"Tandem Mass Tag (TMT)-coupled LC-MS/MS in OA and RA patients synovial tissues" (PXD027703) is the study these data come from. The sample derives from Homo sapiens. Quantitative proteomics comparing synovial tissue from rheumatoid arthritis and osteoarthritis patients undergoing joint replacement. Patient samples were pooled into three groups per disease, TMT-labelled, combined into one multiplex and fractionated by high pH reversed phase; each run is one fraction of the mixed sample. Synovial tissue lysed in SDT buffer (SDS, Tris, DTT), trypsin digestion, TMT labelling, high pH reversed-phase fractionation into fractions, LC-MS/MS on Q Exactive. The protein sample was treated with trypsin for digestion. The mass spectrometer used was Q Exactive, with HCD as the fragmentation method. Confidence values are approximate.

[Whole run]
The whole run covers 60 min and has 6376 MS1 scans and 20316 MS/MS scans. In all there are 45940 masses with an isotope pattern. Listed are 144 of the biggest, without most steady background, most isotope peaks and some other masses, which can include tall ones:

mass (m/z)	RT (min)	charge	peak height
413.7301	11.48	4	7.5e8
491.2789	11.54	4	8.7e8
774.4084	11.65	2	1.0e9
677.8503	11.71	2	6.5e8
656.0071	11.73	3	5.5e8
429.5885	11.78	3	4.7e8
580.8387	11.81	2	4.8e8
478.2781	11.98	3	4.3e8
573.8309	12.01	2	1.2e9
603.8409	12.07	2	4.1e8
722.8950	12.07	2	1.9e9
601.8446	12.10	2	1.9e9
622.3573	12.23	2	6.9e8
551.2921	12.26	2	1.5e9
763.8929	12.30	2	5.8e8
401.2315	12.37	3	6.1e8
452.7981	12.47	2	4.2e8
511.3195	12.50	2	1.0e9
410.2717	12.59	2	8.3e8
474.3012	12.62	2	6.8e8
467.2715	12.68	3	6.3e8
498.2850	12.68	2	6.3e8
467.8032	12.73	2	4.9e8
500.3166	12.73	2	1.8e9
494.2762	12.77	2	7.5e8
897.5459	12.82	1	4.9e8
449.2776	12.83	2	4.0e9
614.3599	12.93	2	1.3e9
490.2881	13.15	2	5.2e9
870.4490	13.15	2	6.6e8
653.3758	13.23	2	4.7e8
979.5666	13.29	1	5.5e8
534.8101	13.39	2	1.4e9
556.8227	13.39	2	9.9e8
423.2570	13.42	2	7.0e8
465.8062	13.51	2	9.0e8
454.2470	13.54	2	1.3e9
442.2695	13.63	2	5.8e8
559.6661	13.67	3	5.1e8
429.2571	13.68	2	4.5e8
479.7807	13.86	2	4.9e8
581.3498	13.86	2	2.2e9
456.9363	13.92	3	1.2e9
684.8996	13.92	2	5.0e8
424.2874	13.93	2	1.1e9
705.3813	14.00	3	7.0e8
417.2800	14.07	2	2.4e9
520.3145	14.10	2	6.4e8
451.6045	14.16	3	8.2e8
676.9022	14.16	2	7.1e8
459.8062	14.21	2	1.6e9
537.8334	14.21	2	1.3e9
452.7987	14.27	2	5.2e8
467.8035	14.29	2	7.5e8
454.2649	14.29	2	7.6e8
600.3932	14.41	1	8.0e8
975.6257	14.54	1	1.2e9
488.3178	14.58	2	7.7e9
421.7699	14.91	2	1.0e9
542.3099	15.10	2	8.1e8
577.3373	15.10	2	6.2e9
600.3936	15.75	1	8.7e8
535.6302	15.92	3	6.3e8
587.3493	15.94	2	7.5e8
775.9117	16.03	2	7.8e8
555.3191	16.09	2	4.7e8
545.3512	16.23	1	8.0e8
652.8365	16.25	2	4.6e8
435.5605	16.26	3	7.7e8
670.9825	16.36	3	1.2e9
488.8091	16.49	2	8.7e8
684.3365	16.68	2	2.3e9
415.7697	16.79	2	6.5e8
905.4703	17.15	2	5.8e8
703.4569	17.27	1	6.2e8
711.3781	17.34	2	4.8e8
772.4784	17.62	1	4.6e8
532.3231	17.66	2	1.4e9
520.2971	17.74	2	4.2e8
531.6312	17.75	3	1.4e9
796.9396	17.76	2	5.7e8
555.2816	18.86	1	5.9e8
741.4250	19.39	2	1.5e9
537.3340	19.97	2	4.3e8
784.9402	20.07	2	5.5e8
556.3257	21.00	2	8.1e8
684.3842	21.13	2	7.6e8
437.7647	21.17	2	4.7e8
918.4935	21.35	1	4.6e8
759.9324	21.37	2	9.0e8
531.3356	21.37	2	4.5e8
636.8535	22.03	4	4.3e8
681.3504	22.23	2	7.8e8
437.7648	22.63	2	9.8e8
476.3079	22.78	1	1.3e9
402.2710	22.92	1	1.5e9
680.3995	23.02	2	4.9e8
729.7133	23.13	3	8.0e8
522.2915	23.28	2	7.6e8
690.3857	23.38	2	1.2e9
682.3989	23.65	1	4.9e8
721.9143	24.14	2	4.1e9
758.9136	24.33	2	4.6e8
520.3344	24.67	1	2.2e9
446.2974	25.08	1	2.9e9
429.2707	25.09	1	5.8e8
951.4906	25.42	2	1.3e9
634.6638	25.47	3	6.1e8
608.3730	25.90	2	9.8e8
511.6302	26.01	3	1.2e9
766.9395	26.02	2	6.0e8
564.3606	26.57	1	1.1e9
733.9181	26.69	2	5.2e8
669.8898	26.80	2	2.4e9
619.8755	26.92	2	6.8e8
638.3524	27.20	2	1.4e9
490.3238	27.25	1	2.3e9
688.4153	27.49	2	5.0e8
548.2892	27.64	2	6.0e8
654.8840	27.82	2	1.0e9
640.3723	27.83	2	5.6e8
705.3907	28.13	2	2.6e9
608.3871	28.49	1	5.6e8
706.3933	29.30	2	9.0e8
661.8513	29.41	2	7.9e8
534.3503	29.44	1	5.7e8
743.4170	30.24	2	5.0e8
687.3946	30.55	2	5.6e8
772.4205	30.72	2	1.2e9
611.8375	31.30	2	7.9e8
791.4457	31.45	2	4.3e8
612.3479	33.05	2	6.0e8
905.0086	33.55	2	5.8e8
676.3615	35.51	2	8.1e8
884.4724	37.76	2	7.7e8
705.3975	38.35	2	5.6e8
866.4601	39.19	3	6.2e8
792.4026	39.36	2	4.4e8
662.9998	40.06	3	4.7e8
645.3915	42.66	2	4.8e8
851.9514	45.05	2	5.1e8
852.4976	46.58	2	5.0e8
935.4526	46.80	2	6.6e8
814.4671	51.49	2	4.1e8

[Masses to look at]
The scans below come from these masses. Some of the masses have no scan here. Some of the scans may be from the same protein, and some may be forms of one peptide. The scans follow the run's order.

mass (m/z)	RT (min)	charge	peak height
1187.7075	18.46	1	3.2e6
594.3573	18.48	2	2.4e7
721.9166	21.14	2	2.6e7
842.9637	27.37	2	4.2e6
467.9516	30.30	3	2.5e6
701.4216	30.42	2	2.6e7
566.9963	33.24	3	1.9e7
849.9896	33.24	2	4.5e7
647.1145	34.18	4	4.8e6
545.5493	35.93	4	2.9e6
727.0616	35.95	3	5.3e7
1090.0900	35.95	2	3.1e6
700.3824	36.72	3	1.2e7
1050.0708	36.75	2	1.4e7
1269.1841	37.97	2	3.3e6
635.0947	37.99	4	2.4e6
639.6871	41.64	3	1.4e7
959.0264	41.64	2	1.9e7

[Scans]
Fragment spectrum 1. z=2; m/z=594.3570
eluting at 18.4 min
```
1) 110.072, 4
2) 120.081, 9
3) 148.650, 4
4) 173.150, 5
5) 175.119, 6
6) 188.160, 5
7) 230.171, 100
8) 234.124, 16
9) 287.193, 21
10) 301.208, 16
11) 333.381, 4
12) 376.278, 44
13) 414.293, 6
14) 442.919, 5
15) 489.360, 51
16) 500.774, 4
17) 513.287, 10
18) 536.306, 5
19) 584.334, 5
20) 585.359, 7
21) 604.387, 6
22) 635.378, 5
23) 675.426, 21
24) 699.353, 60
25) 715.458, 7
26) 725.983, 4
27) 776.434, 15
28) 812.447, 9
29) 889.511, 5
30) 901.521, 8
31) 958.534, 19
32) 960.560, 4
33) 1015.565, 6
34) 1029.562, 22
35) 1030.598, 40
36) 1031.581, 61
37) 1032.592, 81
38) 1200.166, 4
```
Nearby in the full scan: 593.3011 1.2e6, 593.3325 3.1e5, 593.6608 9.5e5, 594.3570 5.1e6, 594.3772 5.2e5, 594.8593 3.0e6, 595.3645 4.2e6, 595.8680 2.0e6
Top candidate: (+229.16)-GPEADIK(+229.16)
How sure: 99%
Identified fragments: 230.171 is intact tag; 287.193 is b1; 376.278 is y1; 489.360 is y2; 513.287 is b3; 584.334 is b4; 585.359 is parent-H2O 2+; 604.387 is y3; 675.426 is y4; 699.353 is b5; 812.447 is b6; 901.521 is y6

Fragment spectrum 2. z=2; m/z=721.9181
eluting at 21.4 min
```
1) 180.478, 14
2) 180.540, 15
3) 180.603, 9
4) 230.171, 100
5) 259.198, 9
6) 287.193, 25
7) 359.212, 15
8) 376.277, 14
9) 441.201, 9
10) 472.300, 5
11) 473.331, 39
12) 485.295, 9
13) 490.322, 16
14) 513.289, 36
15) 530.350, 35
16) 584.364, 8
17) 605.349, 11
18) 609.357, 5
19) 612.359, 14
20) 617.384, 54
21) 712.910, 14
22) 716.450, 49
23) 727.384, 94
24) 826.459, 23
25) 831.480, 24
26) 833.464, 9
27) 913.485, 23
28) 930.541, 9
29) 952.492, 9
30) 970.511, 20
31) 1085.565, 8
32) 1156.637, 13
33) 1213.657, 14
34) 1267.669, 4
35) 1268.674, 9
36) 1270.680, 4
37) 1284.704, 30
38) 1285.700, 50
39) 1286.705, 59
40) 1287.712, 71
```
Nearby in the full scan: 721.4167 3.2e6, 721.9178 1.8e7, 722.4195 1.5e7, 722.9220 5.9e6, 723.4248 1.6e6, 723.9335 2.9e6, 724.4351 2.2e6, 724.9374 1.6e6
Top candidate: (+229.16)-GPEVDVSGPK(+229.16)
How sure: 99%
Identified fragments: 230.171 is intact tag; 259.198 is a1; 287.193 is b1; 376.277 is y1; 441.201 is PEVD internal; 473.331 is y2; 485.295 is a3; 513.289 is b3; 530.350 is y3; 584.364 is a4; 612.359 is b4; 617.384 is y4; 712.910 is parent-H2O 2+; 716.450 is y5; 727.384 is b5; 826.459 is b6; 831.480 is y6; 913.485 is b7; 930.541 is y7; 952.492 is b8-H2O; 970.511 is b8; 1156.637 is y9

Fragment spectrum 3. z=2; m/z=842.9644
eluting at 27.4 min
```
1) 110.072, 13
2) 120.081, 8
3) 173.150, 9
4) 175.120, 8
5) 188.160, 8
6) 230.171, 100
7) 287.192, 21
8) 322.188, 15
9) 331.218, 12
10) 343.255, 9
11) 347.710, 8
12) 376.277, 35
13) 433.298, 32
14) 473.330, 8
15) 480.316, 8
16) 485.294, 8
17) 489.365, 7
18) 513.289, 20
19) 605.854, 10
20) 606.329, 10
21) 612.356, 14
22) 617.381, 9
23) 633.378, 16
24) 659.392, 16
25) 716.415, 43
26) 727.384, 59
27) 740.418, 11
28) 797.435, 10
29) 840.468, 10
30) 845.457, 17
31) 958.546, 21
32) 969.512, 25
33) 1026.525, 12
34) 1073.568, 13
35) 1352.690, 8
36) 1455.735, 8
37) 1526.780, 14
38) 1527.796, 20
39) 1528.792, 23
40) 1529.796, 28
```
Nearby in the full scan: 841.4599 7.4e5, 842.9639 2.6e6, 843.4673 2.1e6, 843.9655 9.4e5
Top candidate: (+229.16)-GPEVDIEGPEGK(+229.16)
How sure: 99%
Identified fragments: 230.171 is intact tag; 287.192 is b1; 376.277 is y1; 433.298 is y2; 485.294 is a3; 513.289 is b3; 612.356 is b4; 659.392 is y4; 716.415 is y5; 727.384 is b5; 840.468 is b6; 845.457 is y6; 958.546 is y7; 969.512 is b7; 1026.525 is b8; 1073.568 is y8

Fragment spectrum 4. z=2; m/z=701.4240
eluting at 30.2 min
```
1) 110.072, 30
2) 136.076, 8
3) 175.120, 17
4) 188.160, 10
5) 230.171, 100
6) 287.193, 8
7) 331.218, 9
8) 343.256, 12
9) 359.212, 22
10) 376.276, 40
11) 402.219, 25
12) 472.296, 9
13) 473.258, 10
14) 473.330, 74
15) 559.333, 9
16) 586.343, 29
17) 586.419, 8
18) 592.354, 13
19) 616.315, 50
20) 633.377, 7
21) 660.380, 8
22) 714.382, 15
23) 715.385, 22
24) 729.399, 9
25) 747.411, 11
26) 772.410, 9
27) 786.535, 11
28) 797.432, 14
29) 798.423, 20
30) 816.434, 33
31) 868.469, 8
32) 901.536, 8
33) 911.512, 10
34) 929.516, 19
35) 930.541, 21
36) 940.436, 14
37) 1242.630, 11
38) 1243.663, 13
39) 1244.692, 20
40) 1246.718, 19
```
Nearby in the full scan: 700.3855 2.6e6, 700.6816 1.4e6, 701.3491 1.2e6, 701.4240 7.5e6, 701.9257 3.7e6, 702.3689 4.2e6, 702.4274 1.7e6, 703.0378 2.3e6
Top candidate: (+229.16)-GDVDVTLPK(+229.16)
How sure: 60%
Competing matches: (+229.16)-GDVDISLPK(+229.16), probability 40%
Identified fragments (top candidate): 230.171 is intact tag; 287.193 is b1; 376.276 is y1; 402.219 is b2; 473.330 is y2; 586.419 is y3; 616.315 is b4; 715.385 is b5; 786.535 is y5; 798.423 is b6-H2O; 816.434 is b6; 911.512 is b7-H2O; 929.516 is b7

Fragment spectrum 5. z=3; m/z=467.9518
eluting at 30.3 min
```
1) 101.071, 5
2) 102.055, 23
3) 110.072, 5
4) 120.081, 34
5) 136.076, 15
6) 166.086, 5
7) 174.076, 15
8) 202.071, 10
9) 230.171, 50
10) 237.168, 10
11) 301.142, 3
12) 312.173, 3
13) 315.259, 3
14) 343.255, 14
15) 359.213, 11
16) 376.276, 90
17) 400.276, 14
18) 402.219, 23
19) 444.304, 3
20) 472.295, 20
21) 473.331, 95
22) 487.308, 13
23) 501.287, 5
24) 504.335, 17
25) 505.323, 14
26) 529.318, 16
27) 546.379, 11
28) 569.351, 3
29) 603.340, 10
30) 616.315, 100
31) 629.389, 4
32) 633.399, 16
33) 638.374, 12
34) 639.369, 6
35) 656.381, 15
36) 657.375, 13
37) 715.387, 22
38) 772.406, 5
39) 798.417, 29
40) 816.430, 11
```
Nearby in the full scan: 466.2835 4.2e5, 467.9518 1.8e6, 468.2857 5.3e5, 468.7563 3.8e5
Top candidate: (+229.16)-GDVDVTLPK(+229.16)
How sure: 95%
Identified fragments: 230.171 is intact tag; 237.168 is y2 2+; 376.276 is y1; 402.219 is b2; 473.331 is y2; 501.287 is b3; 616.315 is b4; 715.387 is b5; 798.417 is b6-H2O; 816.430 is b6

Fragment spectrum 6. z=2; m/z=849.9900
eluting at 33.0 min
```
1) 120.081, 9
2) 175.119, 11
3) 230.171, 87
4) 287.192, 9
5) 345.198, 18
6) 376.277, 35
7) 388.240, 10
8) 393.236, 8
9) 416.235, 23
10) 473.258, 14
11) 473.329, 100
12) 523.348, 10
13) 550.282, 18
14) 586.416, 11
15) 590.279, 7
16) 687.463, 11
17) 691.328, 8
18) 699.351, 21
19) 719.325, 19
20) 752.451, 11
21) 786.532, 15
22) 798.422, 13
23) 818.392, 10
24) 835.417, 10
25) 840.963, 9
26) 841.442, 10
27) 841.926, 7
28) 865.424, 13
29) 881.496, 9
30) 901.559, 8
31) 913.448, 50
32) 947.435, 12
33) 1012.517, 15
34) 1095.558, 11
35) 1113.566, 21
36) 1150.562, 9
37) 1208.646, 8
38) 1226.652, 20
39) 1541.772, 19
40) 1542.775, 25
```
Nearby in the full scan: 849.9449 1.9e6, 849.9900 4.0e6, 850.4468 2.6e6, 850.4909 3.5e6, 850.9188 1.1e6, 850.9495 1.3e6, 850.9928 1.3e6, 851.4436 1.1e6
Top candidate: (+229.16)-GEGPEVDVTLPK(+229.16)
How sure: 99%
Identified fragments: 230.171 is intact tag; 287.192 is b1; 376.277 is y1; 388.240 is a2; 416.235 is b2; 473.258 is b3; 473.329 is y2; 586.416 is y3; 687.463 is y4; 699.351 is b5; 786.532 is y5; 798.422 is b6; 901.559 is y6; 913.448 is b7; 1012.517 is b8; 1095.558 is b9-H2O; 1113.566 is b9; 1208.646 is b10-H2O; 1226.652 is b10
Further peaks fit a co-eluting peptide: (+229.16)-DMNEVETQFK(+229.16), charge 2, m/z 849.95; its peaks: 523.348 is y2; 590.279 is b3; 719.325 is b4; 752.451 is y4; 818.392 is b5; 881.496 is y5; 947.435 is b6

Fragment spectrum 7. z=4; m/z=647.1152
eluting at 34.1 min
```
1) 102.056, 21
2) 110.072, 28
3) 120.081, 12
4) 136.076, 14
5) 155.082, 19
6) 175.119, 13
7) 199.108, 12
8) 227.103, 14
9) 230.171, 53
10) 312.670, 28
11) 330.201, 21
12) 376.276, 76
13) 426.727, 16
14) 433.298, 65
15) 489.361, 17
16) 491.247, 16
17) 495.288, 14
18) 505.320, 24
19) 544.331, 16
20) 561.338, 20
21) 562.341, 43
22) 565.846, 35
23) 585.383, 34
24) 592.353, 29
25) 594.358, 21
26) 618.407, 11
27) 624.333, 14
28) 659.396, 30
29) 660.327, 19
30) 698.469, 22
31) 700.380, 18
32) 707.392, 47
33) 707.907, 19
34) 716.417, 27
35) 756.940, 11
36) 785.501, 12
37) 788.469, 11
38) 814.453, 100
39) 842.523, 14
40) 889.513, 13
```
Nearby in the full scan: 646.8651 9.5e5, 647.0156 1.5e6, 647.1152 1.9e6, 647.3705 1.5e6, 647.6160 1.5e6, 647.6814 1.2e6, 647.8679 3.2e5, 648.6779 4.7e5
Against scan 3, this peptide measures about 900.52 Da heavier. The peaks in common include that scan's y1, y2, y4 and y5.
Top candidate: (+229.16)-VESDLK(+229.16)GPEVDIEGPEGK(+229.16)
How sure: 99%
Identified fragments: 102.056 is imm(E); 155.082 is GP internal; 199.108 is PE-CO internal; 227.103 is PE internal; 230.171 is intact tag; 330.201 is y4 2+; 376.276 is y1; 433.298 is y2; 544.331 is y3-H2O; 562.341 is y3; 565.846 is b6 2+; 594.358 is b7 2+; 659.396 is y4; 716.417 is y5; 756.940 is b10 2+; 814.453 is b11 2+

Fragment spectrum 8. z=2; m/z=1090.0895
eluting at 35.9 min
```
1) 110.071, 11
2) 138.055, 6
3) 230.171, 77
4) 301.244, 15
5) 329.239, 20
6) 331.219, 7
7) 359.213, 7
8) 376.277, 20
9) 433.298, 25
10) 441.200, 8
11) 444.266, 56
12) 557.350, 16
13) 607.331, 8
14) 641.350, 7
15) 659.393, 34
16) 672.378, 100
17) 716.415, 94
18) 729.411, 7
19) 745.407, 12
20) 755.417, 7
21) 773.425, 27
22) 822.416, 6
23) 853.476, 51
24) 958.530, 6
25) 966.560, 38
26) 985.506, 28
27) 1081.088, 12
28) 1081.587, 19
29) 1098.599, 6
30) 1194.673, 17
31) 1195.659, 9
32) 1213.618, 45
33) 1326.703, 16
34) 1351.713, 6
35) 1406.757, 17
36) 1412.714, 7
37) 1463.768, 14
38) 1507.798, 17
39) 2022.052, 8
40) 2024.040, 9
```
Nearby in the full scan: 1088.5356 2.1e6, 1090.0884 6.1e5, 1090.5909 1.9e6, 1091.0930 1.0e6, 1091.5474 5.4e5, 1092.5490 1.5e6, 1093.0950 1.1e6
Top candidate: (+229.16)-VDIDTPDIDIHGPEGK(+229.16)
How sure: 99%
Identified fragments: 110.071 is imm(H); 230.171 is intact tag; 301.244 is a1; 329.239 is b1; 376.277 is y1; 433.298 is y2; 441.200 is PDID internal; 444.266 is b2; 557.350 is b3; 659.393 is y4; 672.378 is b4; 716.415 is y5; 755.417 is b5-H2O; 773.425 is b5; 853.476 is y6; 966.560 is y7; 985.506 is b7; 1081.088 is parent-H2O 2+; 1081.587 is y8; 1098.599 is b8; 1194.673 is y9; 1213.618 is b9; 1326.703 is b10; 1406.757 is y11; 1463.768 is b11; 1507.798 is y12

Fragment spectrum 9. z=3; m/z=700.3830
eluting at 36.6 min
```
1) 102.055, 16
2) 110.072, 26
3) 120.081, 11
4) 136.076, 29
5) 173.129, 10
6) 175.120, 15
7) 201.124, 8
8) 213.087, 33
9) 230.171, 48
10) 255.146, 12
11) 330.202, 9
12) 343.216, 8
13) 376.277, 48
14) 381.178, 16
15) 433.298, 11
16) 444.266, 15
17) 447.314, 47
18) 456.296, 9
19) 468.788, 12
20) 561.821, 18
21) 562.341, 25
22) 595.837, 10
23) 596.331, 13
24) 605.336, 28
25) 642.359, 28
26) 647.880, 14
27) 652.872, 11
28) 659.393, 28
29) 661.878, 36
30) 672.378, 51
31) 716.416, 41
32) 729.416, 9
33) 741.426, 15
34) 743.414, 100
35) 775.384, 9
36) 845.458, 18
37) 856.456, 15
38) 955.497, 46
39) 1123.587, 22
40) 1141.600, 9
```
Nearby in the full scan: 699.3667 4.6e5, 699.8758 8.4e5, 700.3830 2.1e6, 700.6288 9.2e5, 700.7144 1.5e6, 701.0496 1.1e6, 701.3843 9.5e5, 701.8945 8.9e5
Top candidate: (+229.16)-VDIDAPDVSIEGPDAK(+229.16)
How sure: 99%
Identified fragments: 102.055 is imm(E); 173.129 is SI-CO internal; 201.124 is SI internal; 213.087 is PD internal; 230.171 is intact tag; 330.202 is y4 2+; 376.277 is y1; 444.266 is b2; 447.314 is y2; 562.341 is y3; 659.393 is y4; 672.378 is b4; 716.416 is y5; 743.414 is b5; 845.458 is y6; 955.497 is b7; 1123.587 is b9-H2O; 1141.600 is b9

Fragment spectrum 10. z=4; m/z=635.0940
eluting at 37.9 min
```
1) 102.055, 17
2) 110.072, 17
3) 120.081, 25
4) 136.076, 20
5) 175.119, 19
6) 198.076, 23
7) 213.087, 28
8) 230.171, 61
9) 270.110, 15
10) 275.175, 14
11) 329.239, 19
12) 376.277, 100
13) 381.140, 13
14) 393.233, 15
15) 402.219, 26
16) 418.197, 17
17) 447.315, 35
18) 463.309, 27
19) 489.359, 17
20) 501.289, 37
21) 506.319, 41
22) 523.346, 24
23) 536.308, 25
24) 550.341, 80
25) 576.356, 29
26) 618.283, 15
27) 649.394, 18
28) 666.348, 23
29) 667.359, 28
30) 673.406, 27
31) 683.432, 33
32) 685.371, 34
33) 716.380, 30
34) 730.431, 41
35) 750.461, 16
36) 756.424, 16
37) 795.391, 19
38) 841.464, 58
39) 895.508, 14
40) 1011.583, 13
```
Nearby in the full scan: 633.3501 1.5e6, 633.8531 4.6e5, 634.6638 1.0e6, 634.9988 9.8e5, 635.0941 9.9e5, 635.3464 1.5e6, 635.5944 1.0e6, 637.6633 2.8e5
Top candidate: (+229.16)-GDVPSVGLEGPDVDLQGPEAK(+229.16)
How sure: 90%
Identified fragments: 102.055 is imm(E); 230.171 is intact tag; 270.110 is GPD internal; 376.277 is y1; 402.219 is b2; 447.315 is y2; 501.289 is b3; 576.356 is y3; 667.359 is b5-H2O; 673.406 is y4; 685.371 is b5; 730.431 is y5; 841.464 is b7
Further peaks fit a co-eluting peptide: (+229.16)-YIC(+57.02)ENQDSISSK(+229.16), charge 3, m/z 634.66; its peaks: 463.309 is y2; 506.319 is b2; 550.341 is y3; 666.348 is b3; 750.461 is y5; 795.391 is b4

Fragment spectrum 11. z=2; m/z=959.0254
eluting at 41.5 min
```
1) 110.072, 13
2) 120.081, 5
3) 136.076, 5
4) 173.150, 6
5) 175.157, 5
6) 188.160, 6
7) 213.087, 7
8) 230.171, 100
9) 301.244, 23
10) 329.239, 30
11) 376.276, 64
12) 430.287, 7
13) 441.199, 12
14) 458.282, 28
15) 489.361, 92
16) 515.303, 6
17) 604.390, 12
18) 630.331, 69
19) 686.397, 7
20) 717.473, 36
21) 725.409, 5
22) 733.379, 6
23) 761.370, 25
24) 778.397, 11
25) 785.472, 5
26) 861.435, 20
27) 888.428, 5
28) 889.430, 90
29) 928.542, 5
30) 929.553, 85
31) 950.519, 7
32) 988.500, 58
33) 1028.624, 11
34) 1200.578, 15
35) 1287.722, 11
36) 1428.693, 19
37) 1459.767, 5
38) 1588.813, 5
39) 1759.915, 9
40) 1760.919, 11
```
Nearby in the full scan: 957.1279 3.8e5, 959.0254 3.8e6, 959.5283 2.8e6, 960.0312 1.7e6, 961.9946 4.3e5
Top candidate: (+229.16)-VEGDMQVPDLDIK(+229.16)
How sure: 99%
Identified fragments: 213.087 is PD internal; 230.171 is intact tag; 301.244 is a1; 329.239 is b1; 376.276 is y1; 430.287 is a2; 441.199 is PDLD internal; 458.282 is b2; 489.361 is y2; 515.303 is b3; 604.390 is y3; 630.331 is b4; 717.473 is y4; 733.379 is a5; 761.370 is b5; 861.435 is a6; 889.430 is b6; 929.553 is y6; 950.519 is parent-NH3 2+; 988.500 is b7; 1028.624 is y7; 1200.578 is b9; 1287.722 is y9; 1428.693 is b11; 1459.767 is y11; 1588.813 is y12

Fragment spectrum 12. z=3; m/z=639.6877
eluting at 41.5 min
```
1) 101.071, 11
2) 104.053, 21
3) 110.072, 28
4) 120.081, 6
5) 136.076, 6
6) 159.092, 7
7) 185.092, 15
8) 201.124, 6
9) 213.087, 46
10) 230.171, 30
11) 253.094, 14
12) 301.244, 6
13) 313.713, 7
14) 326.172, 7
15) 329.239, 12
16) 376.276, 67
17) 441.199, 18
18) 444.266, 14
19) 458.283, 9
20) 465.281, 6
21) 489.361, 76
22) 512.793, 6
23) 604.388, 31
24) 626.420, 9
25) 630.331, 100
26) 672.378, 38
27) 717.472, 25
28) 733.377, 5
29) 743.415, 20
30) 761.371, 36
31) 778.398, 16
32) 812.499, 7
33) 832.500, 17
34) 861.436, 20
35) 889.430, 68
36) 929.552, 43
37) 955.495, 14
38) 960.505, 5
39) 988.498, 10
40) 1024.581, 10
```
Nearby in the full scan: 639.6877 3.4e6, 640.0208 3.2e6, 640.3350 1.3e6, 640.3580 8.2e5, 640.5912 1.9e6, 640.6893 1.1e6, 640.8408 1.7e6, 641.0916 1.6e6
Same neutral mass as scan 11, at another charge and at about the same time. The peaks in common include that scan's b5, b6, b7, y1, y2, y3, y4 and y6.
Top candidate: (+229.16)-VEGDMQVPDLDIK(+229.16)
How sure: 99%
Identified fragments: 101.071 is imm(Q); 104.053 is imm(M); 185.092 is PD-CO internal; 213.087 is PD internal; 230.171 is intact tag; 301.244 is a1; 326.172 is PDL internal; 329.239 is b1; 376.276 is y1; 441.199 is PDLD internal; 458.283 is b2; 465.281 is y6 2+; 489.361 is y2; 604.388 is y3; 630.331 is b4; 717.472 is y4; 733.377 is a5; 761.371 is b5; 832.500 is y5; 861.436 is a6; 889.430 is b6; 929.552 is y6; 960.505 is a7; 988.498 is b7

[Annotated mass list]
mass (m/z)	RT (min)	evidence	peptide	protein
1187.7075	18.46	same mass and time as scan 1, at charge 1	(+229.16)-GPEADIK(+229.16)	AHNAK
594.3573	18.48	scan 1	(+229.16)-GPEADIK(+229.16)	AHNAK
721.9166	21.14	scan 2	(+229.16)-GPEVDVSGPK(+229.16)	AHNAK
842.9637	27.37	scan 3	(+229.16)-GPEVDIEGPEGK(+229.16)	AHNAK
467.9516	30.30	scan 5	(+229.16)-GDVDVTLPK(+229.16)	AHNAK
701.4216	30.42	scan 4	(+229.16)-GDVDVTLPK(+229.16) (uncertain)	AHNAK, if the peptide is right
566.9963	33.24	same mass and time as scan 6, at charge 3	(+229.16)-GEGPEVDVTLPK(+229.16)	AHNAK
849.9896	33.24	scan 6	(+229.16)-GEGPEVDVTLPK(+229.16)	AHNAK
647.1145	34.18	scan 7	(+229.16)-VESDLK(+229.16)GPEVDIEGPEGK(+229.16)	AHNAK
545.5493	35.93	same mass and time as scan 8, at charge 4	(+229.16)-VDIDTPDIDIHGPEGK(+229.16)	AHNAK
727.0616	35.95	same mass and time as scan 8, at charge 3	(+229.16)-VDIDTPDIDIHGPEGK(+229.16)	AHNAK
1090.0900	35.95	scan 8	(+229.16)-VDIDTPDIDIHGPEGK(+229.16)	AHNAK
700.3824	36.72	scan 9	(+229.16)-VDIDAPDVSIEGPDAK(+229.16)	AHNAK
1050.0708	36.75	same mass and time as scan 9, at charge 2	(+229.16)-VDIDAPDVSIEGPDAK(+229.16)	AHNAK
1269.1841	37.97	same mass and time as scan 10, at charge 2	(+229.16)-GDVPSVGLEGPDVDLQGPEAK(+229.16)	AHNAK
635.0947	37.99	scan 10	(+229.16)-GDVPSVGLEGPDVDLQGPEAK(+229.16)	AHNAK
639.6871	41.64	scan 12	(+229.16)-VEGDMQVPDLDIK(+229.16)	AHNAK
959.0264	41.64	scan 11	(+229.16)-VEGDMQVPDLDIK(+229.16)	AHNAK

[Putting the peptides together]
- Scans 1, 2, 3, 5, 6, 7, 8, 9, 10, 11 and 12: 10 peptides of Neuroblast differentiation-associated protein AHNAK (AHNAK, Q09666). These scans cover residues 3331-3340, 3617-3628, 3898-3910, 4096-4111, 4352-4367, 4484-4501, 4737-4745, 4752-4758 and 5210-5230 of its 5890 residues. Scan 4 may belong here too.